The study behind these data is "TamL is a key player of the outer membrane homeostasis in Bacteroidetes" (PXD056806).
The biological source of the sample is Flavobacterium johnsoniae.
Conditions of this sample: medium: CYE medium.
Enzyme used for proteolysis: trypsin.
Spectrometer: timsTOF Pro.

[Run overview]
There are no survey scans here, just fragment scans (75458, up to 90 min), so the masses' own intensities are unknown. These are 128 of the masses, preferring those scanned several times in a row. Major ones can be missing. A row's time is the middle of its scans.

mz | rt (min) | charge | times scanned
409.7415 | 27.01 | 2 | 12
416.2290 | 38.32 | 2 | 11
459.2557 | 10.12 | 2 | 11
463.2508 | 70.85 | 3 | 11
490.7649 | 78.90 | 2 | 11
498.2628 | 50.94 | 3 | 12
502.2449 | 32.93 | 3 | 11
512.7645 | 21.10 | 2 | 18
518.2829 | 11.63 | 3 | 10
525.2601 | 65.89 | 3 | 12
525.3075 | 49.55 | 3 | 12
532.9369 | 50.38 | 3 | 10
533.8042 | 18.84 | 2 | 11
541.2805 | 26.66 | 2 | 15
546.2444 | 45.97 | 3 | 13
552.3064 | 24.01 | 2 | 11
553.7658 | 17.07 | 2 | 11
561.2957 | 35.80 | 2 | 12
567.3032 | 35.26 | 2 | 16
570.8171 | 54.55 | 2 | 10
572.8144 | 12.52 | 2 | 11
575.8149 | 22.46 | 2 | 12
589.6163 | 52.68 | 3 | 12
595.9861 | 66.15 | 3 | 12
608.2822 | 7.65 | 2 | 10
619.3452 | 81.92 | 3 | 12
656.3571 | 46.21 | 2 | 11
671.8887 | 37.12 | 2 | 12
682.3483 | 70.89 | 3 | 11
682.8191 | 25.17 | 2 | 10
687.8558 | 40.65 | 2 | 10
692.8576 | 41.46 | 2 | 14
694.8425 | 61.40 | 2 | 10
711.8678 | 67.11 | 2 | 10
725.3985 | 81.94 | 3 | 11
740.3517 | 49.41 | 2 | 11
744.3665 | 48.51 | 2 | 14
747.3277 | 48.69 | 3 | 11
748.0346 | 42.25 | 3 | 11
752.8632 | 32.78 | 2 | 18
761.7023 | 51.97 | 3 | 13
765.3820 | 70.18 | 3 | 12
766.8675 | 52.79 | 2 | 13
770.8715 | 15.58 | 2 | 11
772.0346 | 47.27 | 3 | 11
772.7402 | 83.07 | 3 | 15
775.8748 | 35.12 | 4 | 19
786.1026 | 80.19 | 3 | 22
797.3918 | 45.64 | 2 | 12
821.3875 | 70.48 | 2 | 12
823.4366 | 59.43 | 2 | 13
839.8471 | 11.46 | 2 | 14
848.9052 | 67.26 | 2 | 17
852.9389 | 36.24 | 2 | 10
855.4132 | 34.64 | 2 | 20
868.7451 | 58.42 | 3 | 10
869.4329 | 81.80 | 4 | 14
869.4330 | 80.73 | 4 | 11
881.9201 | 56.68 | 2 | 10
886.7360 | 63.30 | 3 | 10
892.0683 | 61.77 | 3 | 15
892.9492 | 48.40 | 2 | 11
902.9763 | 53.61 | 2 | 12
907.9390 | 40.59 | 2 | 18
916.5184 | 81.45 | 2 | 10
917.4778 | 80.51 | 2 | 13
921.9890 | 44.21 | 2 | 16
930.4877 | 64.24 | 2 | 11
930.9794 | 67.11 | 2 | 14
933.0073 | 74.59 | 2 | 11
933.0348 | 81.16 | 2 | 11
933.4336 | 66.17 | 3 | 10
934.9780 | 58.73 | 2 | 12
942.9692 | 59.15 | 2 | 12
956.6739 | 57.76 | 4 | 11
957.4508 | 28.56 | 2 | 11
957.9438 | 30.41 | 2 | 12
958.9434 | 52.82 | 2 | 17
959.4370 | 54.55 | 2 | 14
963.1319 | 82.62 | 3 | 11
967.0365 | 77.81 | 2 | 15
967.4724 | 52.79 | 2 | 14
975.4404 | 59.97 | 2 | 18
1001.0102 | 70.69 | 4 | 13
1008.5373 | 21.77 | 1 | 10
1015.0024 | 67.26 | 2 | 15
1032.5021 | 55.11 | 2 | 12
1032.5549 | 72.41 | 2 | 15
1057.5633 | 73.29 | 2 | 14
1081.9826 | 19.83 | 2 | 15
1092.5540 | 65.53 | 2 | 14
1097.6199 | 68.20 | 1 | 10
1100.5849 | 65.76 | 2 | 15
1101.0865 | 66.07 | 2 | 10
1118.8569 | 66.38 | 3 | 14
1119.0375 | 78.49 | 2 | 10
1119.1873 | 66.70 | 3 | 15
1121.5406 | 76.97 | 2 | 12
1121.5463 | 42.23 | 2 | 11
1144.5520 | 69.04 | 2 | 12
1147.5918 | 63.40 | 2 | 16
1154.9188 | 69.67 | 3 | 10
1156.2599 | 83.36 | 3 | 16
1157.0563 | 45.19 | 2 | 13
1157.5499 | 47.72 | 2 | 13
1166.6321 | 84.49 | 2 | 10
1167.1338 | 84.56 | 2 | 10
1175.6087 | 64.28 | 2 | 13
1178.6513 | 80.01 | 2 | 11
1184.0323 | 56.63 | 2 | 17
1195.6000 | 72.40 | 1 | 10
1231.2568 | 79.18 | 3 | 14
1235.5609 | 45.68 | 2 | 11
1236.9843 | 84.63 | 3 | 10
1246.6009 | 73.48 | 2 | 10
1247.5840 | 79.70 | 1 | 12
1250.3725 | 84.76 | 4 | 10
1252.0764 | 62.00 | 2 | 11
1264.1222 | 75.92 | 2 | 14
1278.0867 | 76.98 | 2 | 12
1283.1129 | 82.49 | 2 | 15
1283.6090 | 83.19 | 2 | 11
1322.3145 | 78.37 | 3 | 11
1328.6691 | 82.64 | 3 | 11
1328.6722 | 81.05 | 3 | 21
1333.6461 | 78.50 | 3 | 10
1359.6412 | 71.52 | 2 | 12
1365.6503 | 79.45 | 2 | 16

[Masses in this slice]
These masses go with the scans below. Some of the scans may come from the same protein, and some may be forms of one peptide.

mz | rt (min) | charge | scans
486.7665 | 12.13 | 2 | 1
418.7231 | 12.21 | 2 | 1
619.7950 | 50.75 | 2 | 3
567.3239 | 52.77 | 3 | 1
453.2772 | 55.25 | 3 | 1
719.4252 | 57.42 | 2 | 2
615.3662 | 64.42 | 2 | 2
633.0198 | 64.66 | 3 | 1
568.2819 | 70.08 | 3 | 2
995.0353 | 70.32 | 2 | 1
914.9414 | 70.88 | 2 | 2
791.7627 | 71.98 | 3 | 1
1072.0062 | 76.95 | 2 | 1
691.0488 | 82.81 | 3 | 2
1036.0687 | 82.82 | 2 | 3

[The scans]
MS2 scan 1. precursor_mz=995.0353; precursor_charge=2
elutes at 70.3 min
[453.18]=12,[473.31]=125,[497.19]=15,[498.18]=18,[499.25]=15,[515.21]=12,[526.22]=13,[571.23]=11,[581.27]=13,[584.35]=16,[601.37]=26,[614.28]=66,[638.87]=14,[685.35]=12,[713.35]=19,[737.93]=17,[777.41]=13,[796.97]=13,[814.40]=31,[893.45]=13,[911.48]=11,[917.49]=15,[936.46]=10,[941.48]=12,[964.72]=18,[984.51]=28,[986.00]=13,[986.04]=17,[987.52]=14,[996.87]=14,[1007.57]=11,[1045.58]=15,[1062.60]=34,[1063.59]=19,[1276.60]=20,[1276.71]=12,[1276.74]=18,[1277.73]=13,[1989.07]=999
Possible identities:
1) DANVDVVTIGQYLQPTKK, very likely, 90%
From: Lipoyl synthase (lipA, A5FNF9)
Explained peaks:
ion	m/z
y4	473.31
b5-NH3	498.18
b5	515.21
y5-NH3	584.35
y5	601.37
b6	614.28
y11++	638.87
a7	685.35
b7	713.35
y13++	737.93
b8	814.40
b10	984.51
precursor-H2O++	986.04
y9-NH3	1045.58
y9	1062.60
y11	1276.74

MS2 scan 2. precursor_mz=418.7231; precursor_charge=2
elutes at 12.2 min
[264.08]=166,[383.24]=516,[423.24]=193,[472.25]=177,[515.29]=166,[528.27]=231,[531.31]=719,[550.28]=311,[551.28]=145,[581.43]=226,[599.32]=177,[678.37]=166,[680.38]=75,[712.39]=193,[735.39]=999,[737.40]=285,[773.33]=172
Possible identities:
1) TGFMRPK, very likely, 90%
From: Glycoside hydrolase family 92 (Fjoh_2358, A5FHD9)
Explained peaks:
ion	m/z
y3-NH3	383.24
y4	531.31
y5	678.37
y6	735.39

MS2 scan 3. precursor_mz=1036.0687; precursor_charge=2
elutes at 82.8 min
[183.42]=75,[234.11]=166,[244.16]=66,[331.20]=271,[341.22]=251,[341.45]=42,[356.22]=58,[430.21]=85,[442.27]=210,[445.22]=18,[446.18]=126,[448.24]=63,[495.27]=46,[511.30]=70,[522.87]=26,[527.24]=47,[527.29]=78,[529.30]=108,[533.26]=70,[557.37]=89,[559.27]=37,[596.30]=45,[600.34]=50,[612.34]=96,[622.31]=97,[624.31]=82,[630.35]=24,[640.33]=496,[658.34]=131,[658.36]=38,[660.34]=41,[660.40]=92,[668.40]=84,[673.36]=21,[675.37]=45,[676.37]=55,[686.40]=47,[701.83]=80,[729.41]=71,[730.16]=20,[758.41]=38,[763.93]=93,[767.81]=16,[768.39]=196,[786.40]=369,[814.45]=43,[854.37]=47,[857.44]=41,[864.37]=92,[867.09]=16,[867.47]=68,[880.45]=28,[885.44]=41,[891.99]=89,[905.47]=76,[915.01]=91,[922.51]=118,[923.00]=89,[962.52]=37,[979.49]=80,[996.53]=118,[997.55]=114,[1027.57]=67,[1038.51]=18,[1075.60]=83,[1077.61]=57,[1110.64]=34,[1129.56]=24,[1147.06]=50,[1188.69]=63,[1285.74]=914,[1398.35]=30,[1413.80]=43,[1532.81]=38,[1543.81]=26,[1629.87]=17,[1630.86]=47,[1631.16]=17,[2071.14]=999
Possible identities:
1) NIITSEQPILFEELLSPK, near certain, 99%
From: Transcriptional regulator, AraC family (Fjoh_3739, A5FDG2)
Explained peaks:
ion	m/z
y2	244.16
y3	331.20
b3	341.22
internal-ELL	356.22
b4	442.27
b5-H2O	511.30
b5	529.30
y5	557.37
internal-PILFE	600.34
b6-H2O	640.33
b6	658.34
y6-H2O	668.40
y6	686.40
b7-H2O	768.39
b7	786.40
y15-NH3++	857.44
y16++	922.51
y8	962.52
b9	996.53
precursor-NH3++	1027.57
y9	1075.60
y10	1188.69
y11	1285.74
y12	1413.80
y14	1629.87
precursor	2071.14

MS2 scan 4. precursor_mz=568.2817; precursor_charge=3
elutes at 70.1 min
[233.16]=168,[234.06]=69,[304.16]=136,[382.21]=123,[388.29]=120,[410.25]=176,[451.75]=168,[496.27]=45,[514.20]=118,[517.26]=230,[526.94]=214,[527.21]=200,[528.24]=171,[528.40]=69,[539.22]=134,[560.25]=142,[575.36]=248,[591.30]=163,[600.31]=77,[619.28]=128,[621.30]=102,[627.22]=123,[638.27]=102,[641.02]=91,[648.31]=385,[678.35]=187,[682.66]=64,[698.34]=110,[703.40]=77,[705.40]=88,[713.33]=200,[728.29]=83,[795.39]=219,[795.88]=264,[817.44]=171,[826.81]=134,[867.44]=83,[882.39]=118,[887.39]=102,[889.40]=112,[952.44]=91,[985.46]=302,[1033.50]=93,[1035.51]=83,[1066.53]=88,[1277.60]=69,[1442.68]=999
Possible identities:
1) LFFDFDTNEGEKIK, near certain, 99%
From: Glycoside hydrolase family 92 (Fjoh_2358, A5FHD9)
Explained peaks:
ion	m/z
a2	233.16
y3	388.29
y9++	517.26
y11++	648.31
y6	703.40
b12-H2O++	713.33
y13++	795.39
y7	817.44
y9	1033.50
y11-H2O	1277.60
y12	1442.68

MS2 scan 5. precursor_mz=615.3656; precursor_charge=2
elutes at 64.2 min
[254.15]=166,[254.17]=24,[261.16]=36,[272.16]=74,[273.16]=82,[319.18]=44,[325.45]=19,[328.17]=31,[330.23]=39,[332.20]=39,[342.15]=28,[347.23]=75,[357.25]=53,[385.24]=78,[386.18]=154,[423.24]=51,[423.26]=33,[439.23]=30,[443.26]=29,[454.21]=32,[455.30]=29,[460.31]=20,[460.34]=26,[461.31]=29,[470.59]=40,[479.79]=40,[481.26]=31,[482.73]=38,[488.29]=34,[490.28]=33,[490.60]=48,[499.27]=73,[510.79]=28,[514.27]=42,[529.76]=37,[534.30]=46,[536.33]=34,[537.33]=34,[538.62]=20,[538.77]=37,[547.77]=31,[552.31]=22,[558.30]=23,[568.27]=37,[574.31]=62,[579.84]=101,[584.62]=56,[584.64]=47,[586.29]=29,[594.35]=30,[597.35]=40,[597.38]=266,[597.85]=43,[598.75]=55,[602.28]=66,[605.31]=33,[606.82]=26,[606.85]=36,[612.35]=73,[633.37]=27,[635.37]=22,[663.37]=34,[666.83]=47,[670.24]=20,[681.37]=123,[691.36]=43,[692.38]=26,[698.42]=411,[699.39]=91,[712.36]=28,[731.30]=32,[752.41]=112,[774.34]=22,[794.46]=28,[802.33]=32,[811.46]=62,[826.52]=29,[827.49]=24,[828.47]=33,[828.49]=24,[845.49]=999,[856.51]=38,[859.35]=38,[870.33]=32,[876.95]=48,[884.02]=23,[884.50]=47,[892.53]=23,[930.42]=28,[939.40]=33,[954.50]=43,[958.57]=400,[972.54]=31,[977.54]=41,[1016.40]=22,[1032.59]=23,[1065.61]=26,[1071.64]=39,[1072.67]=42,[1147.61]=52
Possible identities:
1) ASIIFTHISLK, near certain, 99%
From: TonB-dependent receptor, plug (Fjoh_0118, A5FNS1)
Explained peaks:
ion	m/z
b3-H2O	254.15
internal-IF	261.16
b3	272.16
y3	347.23
a4	357.25
b4	385.24
internal-FTH	386.18
y7++	423.24
internal-THIS	439.23
y4	460.31
y8++	479.79
internal-IFTH	499.27
y9++	536.33
y10++	579.84
y5	597.38
precursor-NH3++	606.85
b6	633.37
y6	698.42
b7-H2O	752.41
y7-H2O	827.49
y7-NH3	828.47
y7-H2O isotope	828.49
y7	845.49
y8	958.57
b10-H2O	1065.61
y9	1071.64

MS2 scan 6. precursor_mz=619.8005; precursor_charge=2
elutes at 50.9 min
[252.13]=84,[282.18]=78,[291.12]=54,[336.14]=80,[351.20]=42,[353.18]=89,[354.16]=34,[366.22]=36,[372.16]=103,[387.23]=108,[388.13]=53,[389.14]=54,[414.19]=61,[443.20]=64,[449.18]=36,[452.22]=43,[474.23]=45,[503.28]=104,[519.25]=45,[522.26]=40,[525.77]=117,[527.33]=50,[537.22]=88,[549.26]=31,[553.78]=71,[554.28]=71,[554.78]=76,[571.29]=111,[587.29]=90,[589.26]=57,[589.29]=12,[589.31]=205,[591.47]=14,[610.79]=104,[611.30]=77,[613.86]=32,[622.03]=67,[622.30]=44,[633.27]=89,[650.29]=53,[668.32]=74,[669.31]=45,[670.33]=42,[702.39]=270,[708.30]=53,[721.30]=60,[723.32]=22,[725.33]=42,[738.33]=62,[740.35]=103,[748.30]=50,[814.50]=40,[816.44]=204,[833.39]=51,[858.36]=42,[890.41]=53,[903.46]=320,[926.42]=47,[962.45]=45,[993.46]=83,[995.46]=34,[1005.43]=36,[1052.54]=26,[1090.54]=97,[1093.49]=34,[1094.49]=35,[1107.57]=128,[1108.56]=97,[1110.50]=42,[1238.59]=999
Possible identities:
1) MGFSNLSHFAK, near certain, 99%
From: Transcriptional regulator, AraC family (Fjoh_3739, A5FDG2)
Explained peaks:
ion	m/z
b3	336.14
internal-SHF-H2O	354.16
internal-SHF	372.16
internal-SHFA	443.20
internal-NLSH	452.22
y9++	525.77
b5	537.22
y10++	554.28
y10++ isotope	554.78
y5-H2O	571.29
y5	589.31
precursor-H2O++	610.79
a6	622.30
b6-NH3	633.27
b6	650.29
y6	702.39
y7	816.44
y8	903.46
y10-NH3	1090.54
y10	1107.57
precursor	1238.59

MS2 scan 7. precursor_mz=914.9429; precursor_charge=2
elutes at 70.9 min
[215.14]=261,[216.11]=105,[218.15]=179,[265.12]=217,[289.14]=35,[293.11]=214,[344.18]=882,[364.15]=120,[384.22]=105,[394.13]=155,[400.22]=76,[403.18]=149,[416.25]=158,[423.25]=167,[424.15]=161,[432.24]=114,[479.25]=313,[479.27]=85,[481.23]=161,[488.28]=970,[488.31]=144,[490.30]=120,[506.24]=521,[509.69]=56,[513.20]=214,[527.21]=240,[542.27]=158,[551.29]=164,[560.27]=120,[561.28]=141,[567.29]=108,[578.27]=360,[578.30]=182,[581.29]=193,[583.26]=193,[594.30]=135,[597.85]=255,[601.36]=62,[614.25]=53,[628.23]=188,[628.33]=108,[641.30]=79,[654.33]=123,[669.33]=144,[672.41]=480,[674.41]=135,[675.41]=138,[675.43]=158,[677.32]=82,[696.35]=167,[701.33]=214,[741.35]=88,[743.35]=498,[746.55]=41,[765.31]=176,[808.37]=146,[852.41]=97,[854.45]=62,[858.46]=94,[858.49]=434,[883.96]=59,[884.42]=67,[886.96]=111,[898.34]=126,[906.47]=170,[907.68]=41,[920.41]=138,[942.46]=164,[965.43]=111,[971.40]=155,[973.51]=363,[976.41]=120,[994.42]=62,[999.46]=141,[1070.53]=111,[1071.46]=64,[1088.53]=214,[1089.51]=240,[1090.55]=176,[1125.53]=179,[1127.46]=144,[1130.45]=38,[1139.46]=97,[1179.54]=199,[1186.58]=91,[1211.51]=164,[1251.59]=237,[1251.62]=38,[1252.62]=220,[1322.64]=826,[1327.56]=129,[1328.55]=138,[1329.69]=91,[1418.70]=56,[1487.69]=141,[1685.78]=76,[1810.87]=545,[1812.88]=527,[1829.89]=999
Possible identities:
1) TLEYAYDDWAIAQAAK, near certain, 99%
From: Glycoside hydrolase family 92 (Fjoh_2358, A5FHD9)
Explained peaks:
ion	m/z
b2	215.14
y2	218.15
b3	344.18
y4-NH3	400.22
y5	488.28
internal-YAYD	513.20
internal-EYAY	527.21
b5-H2O	560.27
y6	601.36
y7	672.41
b6	741.35
y13++	743.35
y8	858.49
b8	971.40
y9	973.51
y10-H2O	1070.53
y10	1088.53
b9-H2O	1139.46
y11	1251.59
y12	1322.64

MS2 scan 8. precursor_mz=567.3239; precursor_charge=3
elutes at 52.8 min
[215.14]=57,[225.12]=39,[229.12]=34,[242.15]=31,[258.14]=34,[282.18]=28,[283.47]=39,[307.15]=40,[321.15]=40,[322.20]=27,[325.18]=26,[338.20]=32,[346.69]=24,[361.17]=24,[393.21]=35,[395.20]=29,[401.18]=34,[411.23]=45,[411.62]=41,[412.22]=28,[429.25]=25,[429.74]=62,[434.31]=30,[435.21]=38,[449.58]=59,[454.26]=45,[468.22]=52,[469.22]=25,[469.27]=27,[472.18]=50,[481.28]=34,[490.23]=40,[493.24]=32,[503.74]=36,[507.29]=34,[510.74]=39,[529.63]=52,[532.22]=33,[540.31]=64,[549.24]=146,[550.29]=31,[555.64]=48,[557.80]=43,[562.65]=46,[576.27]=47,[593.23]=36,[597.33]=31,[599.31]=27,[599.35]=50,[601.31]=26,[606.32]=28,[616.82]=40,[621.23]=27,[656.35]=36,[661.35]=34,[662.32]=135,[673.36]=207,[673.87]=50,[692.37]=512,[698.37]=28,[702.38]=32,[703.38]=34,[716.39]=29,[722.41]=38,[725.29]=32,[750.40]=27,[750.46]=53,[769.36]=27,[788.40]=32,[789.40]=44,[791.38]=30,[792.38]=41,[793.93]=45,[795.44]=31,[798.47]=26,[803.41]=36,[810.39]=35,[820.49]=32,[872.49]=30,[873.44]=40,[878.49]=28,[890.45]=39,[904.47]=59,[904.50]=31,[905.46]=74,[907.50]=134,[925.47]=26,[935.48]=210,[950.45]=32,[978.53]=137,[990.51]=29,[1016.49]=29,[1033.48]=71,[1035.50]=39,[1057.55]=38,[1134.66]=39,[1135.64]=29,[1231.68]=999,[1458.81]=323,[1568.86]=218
Possible identities:
1) LQLNPGVASKPLSGYR, near certain, 99%
From: Glycoside hydrolase family 92 (Fjoh_2358, A5FHD9)
Explained peaks:
ion	m/z
b2-NH3	225.12
b2	242.15
y2-NH3	321.15
b3-NH3	338.20
y6++	346.69
y3	395.20
internal-PGVAS	412.22
y8++	454.26
b4	469.27
y15+++	529.63
internal-PGVASK	540.31
b6-NH3	606.32
y13++	673.36
y6	692.37
b7	722.41
y15++	793.93
y8	907.50
y9	978.53
y12	1231.68
y14	1458.81
y15-H2O	1568.86

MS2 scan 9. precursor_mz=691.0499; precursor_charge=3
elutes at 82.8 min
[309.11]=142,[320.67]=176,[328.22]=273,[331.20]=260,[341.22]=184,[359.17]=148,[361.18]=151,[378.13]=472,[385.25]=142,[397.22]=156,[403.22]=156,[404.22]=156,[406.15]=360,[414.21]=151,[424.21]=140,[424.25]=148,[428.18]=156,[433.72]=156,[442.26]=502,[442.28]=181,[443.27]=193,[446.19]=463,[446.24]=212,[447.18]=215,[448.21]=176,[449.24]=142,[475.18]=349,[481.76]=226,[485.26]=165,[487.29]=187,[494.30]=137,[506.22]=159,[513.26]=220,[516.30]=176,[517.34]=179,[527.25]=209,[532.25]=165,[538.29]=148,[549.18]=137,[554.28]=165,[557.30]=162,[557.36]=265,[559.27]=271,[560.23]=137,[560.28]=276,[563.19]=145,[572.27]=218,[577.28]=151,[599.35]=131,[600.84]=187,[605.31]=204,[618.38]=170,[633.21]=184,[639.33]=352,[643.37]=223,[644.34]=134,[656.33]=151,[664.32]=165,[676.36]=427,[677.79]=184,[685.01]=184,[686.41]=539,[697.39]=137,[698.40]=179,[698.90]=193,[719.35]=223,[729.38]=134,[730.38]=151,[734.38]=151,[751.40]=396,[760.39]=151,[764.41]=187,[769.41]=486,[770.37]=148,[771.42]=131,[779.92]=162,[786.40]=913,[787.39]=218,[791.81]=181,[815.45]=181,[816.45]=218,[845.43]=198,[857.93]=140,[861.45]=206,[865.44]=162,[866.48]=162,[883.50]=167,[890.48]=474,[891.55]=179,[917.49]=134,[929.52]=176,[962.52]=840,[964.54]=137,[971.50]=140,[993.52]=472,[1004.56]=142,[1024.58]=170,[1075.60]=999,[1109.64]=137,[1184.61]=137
Same neutral mass as scan 3, in a different charge state and at about the same time. Shared peaks include scan 3's b3, b4, b7, y3, y5, y6, y8 and y9.
Possible identities:
1) NIITSEQPILFEELLSPK, near certain, 99%
From: Transcriptional regulator, AraC family (Fjoh_3739, A5FDG2)
Explained peaks:
ion	m/z
internal-IIT	328.22
y3	331.20
b3	341.22
b4-H2O	424.25
b4	442.26
internal-TSEQ	446.19
y8++	481.76
internal-EELL	485.26
y5	557.36
y11++	643.37
y6	686.41
y12-H2O++	698.40
y12-NH3++	698.90
internal-PILFEE	729.38
b7	786.40
y7	815.45
b8-H2O	865.44
y8	962.52
y9	1075.60
b10	1109.64

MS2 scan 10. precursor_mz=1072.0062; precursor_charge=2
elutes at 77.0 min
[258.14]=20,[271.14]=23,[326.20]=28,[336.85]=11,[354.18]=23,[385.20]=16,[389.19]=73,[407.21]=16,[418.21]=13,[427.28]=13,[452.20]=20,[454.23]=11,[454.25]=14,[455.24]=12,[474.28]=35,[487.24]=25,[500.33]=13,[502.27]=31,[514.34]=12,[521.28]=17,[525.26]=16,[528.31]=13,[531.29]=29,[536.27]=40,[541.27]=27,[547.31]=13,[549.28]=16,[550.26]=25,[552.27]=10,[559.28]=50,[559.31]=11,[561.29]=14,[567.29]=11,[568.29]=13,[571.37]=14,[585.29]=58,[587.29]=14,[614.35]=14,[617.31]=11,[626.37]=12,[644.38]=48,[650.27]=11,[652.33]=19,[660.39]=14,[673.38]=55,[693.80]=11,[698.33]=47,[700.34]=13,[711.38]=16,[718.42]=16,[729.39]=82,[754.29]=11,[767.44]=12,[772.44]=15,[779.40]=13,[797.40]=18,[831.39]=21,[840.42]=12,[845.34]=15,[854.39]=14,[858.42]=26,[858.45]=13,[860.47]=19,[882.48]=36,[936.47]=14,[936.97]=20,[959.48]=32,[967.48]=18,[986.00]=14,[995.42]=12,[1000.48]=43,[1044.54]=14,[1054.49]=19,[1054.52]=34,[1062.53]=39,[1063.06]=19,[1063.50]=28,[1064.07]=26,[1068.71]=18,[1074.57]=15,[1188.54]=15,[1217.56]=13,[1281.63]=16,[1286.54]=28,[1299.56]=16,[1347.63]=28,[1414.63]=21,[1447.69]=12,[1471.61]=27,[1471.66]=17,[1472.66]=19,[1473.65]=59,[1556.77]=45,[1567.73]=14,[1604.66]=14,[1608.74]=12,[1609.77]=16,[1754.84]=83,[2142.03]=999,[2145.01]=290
Possible identities:
1) SGIMLGLGETEEEVYQTMR, near certain, 99%
From: Lipoyl synthase (lipA, A5FNF9)
Explained peaks:
ion	m/z
b4	389.19
y3	407.21
a5	474.28
b5	502.27
b6-H2O	541.27
b6	559.28
y5	698.33
b8-H2O	711.38
b8	729.39
y6-H2O	779.40
y6	797.40
b9-H2O	840.42
b9	858.45
b10	959.48
precursor-NH3++	1063.50
b12	1217.56
y11	1414.63
y12	1471.66
y12 isotope	1472.66
b15	1608.74
y15	1754.84

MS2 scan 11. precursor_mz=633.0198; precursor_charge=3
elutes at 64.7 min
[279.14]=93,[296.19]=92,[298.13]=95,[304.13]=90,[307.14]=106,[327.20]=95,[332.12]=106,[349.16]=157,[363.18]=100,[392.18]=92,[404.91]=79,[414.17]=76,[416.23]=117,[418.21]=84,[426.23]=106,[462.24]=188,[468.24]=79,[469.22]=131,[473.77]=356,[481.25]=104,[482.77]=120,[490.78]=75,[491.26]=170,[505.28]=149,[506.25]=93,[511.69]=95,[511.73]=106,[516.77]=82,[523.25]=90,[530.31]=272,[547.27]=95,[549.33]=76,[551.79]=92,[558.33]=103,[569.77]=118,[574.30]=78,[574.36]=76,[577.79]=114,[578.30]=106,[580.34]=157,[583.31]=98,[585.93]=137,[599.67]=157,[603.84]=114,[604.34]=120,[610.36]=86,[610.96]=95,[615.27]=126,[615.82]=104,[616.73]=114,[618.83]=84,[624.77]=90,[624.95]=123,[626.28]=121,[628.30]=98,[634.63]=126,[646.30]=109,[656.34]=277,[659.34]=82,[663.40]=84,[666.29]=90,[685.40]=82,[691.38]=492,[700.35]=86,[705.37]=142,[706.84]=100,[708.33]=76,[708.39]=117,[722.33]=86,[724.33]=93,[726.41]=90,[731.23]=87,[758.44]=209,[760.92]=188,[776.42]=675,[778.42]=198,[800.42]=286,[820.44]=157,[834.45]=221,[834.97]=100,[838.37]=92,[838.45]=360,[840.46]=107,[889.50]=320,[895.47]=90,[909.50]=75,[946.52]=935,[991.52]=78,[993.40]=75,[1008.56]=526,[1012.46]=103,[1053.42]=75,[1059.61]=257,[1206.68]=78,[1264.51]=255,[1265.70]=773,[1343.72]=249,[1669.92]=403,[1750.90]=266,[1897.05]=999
Possible identities:
1) TKFNSIFIGIDSDKLAK, near certain, 99%
From: Transcriptional regulator, AraC family (Fjoh_3739, A5FDG2)
Explained peaks:
ion	m/z
internal-FNSI	462.24
y9++	473.77
b4	491.26
y10++	530.31
y5	574.36
b5	578.30
y11++	603.84
y11++ isotope	604.34
b11++	618.83
b6	691.38
y14++	760.92
y7	776.42
b7-H2O	820.44
y15++	834.45
b7	838.45
b15++	840.46
y8	889.50
y9	946.52
b9-NH3	991.52
b9	1008.56
y10	1059.61
y11	1206.68
precursor	1897.05

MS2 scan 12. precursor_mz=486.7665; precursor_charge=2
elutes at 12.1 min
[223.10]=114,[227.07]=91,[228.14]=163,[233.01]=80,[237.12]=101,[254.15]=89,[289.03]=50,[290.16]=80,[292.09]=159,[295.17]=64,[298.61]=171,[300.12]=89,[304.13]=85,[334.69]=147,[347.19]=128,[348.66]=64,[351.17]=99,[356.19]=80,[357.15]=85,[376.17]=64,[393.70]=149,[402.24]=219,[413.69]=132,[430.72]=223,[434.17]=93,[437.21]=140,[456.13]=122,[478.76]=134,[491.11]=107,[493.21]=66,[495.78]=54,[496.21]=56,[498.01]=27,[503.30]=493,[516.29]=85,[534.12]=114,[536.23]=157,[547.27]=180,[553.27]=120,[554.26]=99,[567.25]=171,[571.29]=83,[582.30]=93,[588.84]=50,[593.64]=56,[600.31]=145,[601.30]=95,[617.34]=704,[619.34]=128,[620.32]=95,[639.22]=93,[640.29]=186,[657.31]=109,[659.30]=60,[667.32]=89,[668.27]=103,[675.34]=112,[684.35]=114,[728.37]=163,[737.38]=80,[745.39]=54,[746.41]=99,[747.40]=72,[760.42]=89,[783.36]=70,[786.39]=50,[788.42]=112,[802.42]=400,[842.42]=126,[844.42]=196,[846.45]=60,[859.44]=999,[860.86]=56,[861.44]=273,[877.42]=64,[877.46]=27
Possible identities:
1) LGGQNTLNR, near certain, 99%
From: Transcriptional regulator, AraC family (Fjoh_3739, A5FDG2)
Explained peaks:
ion	m/z
b4	356.19
internal-GGQN	357.15
y3	402.24
y4	503.30
b6-H2O	553.27
b6-NH3	554.26
b6	571.29
y5-NH3	600.31
y5	617.34
b7	684.35
y6-NH3	728.37
y6	745.39
y7	802.42
y8-NH3	842.42
y8	859.44

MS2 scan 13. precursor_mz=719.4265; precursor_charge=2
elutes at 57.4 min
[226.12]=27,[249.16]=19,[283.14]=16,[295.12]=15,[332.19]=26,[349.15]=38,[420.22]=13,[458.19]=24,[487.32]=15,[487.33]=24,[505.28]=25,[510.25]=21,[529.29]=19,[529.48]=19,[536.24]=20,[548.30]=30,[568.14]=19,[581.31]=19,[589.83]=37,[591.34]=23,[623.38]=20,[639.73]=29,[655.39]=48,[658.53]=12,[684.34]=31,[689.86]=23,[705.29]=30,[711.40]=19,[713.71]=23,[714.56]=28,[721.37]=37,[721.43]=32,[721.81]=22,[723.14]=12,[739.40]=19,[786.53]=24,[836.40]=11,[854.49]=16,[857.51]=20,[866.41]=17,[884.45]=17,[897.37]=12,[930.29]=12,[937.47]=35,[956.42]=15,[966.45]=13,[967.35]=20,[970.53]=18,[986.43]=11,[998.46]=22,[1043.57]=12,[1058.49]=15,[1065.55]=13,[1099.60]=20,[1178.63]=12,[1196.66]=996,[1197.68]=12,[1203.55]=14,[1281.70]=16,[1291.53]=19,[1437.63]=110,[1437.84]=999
Possible identities:
1) KIPGANAGIENILK, near certain, 99%
From: TonB-dependent receptor, plug (Fjoh_0118, A5FNS1)
Explained peaks:
ion	m/z
internal-PGA	226.12
y4	487.32
b12-NH3++	581.31
b12++	589.83
y13++	655.39
y8	857.51
b11	1065.55
y11	1099.60
b12	1178.63
y12	1196.66
precursor	1437.84

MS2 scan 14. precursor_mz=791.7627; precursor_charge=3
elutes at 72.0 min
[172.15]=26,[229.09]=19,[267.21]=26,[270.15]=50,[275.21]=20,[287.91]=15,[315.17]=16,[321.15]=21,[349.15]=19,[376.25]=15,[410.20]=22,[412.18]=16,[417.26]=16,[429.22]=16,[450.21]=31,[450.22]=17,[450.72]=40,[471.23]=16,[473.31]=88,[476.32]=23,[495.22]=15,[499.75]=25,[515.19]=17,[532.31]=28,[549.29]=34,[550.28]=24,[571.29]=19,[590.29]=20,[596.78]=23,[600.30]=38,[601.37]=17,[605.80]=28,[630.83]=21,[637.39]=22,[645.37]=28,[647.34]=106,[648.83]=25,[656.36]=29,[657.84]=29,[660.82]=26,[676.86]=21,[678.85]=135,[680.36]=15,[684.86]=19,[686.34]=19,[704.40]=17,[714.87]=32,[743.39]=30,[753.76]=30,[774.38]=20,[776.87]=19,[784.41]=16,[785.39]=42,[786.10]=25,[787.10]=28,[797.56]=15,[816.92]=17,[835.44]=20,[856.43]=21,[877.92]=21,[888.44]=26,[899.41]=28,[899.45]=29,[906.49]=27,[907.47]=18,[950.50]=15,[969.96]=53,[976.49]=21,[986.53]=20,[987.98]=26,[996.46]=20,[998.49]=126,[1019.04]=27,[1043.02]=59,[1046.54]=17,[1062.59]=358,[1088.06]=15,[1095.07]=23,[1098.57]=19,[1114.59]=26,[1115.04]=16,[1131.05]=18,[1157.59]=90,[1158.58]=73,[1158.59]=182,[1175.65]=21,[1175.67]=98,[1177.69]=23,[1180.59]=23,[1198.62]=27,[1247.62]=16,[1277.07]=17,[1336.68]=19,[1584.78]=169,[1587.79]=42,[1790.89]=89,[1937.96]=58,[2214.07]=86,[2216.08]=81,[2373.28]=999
Relative to scan 1, the neutral mass is about 384.21 Da heavier. The peaks in common include that scan's y4, y5 and y9. Moved by the same mass: that scan's b5 to 899.41 (b8 here), b6 to 998.49 (b9 here), b8 to 1198.62 (b11 here).
Possible identities:
1) DLRDANVDVVTIGQYLQPTKK, near certain, 99%
From: Lipoyl synthase (lipA, A5FNF9)
Explained peaks:
ion	m/z
y2	275.21
internal-GQY	349.15
b8++	450.21
y4	473.31
b9++	499.75
b10++	549.29
b5	571.29
y5	601.37
b12-H2O++	647.34
b12++	656.36
b13++	684.86
b7	784.41
precursor-NH3+++	786.10
b8	899.41
y18-NH3++	986.53
b9	998.49
y9	1062.59
y10	1175.67
b11-H2O	1180.59
b11	1198.62
precursor	2373.28

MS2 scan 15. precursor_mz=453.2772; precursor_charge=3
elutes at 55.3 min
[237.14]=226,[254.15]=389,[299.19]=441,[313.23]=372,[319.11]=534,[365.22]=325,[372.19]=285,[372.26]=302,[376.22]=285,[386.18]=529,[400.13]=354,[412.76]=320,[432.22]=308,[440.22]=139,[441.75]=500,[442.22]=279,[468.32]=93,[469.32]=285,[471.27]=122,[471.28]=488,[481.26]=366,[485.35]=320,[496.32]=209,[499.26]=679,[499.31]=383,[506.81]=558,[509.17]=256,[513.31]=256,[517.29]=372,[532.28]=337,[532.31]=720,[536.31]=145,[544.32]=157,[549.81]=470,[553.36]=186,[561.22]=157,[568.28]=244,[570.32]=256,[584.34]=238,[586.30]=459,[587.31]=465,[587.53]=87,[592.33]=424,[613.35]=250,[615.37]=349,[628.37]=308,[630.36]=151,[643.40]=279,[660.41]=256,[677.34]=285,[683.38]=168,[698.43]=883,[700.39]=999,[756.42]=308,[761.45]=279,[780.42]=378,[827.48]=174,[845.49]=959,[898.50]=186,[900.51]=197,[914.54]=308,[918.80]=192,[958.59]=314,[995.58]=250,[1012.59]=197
Compared with scan 5, the neutral mass is about 128.09 Da heavier. The peaks in common include that scan's y6, y7 and y8. Moved by the same mass: scan 5's b6 to 761.45 (b7 here).
Possible identities:
1) KASIIFTHISLK, near certain, 99%
From: TonB-dependent receptor, plug (Fjoh_0118, A5FNS1)
Explained peaks:
ion	m/z
y5++	299.19
internal-FTH	386.18
y8-NH3++	471.28
b5-NH3	496.32
internal-IFTH	499.26
b10++	549.81
y11++	615.37
b6	660.41
y6	698.43
b7	761.45
y7-H2O	827.48
y7	845.49
b8	898.50
y8	958.59

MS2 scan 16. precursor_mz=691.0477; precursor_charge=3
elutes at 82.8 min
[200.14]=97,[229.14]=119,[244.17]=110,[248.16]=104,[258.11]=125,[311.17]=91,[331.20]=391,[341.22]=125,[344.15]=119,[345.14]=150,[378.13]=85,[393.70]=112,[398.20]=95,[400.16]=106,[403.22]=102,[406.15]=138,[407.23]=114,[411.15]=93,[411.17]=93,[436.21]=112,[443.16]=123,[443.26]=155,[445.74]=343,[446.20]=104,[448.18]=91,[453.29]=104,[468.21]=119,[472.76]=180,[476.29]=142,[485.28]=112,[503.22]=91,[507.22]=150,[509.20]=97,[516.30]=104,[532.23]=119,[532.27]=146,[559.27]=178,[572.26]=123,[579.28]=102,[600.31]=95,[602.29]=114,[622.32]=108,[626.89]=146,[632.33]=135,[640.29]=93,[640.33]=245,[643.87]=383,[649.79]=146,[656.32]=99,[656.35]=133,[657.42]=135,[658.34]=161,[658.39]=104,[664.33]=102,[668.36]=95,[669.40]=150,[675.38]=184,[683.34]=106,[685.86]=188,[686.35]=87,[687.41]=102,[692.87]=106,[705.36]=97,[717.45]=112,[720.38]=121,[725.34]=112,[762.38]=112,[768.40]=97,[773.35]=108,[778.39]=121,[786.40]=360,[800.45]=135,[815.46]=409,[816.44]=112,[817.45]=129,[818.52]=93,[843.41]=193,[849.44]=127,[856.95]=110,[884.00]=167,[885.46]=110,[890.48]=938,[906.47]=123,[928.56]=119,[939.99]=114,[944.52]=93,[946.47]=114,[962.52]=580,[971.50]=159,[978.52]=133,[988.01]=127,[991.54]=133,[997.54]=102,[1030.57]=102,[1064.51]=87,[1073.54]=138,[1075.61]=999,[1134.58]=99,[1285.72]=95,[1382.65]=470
The same neutral mass as scan 3, at another charge and at about the same time. Recurring here: scan 3's b3, b6, b7, y2, y3, y8, y9 and y11.
Possible identities:
1) NIITSEQPILFEELLSPK, very likely, 90%
From: Transcriptional regulator, AraC family (Fjoh_3739, A5FDG2)
Explained peaks:
ion	m/z
a2	200.14
y2	244.17
y3	331.20
b3	341.22
internal-SEQ	345.14
y8-H2O++	472.76
b6-H2O	640.33
b6	658.34
b7-H2O	768.40
b7	786.40
y7	815.46
y15-H2O++	856.95
y8-H2O	944.52
y8	962.52
b9-H2O	978.52
y9	1075.61
y11	1285.72

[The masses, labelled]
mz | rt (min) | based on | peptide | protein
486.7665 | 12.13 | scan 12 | LGGQNTLNR | Transcriptional regulator, AraC family (A5FDG2)
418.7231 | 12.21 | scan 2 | TGFMRPK | Glycoside hydrolase family 92 (A5FHD9)
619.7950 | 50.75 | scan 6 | MGFSNLSHFAK | Transcriptional regulator, AraC family (A5FDG2)
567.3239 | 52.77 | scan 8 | LQLNPGVASKPLSGYR | Glycoside hydrolase family 92 (A5FHD9)
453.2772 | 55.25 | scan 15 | KASIIFTHISLK | TonB-dependent receptor, plug (A5FNS1)
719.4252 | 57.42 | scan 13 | KIPGANAGIENILK | TonB-dependent receptor, plug (A5FNS1)
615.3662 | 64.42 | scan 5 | ASIIFTHISLK | TonB-dependent receptor, plug (A5FNS1)
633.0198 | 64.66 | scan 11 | TKFNSIFIGIDSDKLAK | Transcriptional regulator, AraC family (A5FDG2)
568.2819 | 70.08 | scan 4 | LFFDFDTNEGEKIK | Glycoside hydrolase family 92 (A5FHD9)
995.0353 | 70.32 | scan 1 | DANVDVVTIGQYLQPTKK | lipA
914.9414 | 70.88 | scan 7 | TLEYAYDDWAIAQAAK | Glycoside hydrolase family 92 (A5FHD9)
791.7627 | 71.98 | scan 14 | DLRDANVDVVTIGQYLQPTKK | lipA
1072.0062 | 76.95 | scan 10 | SGIMLGLGETEEEVYQTMR | lipA
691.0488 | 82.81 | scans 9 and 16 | NIITSEQPILFEELLSPK | Transcriptional regulator, AraC family (A5FDG2)
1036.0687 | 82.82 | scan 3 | NIITSEQPILFEELLSPK | Transcriptional regulator, AraC family (A5FDG2)

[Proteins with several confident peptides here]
- Scans 1, 10 and 14: 3 peptides of Lipoyl synthase (lipA, A5FNF9). These scans cover residues 204-243 of its 288 residues.
- Scans 2, 4, 7 and 8: 4 peptides of Glycoside hydrolase family 92 (Fjoh_2358, A5FHD9). These scans cover residues 125-140, 278-291, 503-518 and 544-550 of its 778 residues.
- Scans 3, 6, 9, 11, 12 and 16: 4 peptides of Transcriptional regulator, AraC family (Fjoh_3739, A5FDG2). These scans cover residues 66-74, 116-132, 145-162 and 291-301 of its 318 residues.
- Scans 5, 13 and 15: 3 peptides of TonB-dependent receptor, plug (Fjoh_0118, A5FNS1). These scans cover residues 67-78 and 131-144 of its 821 residues.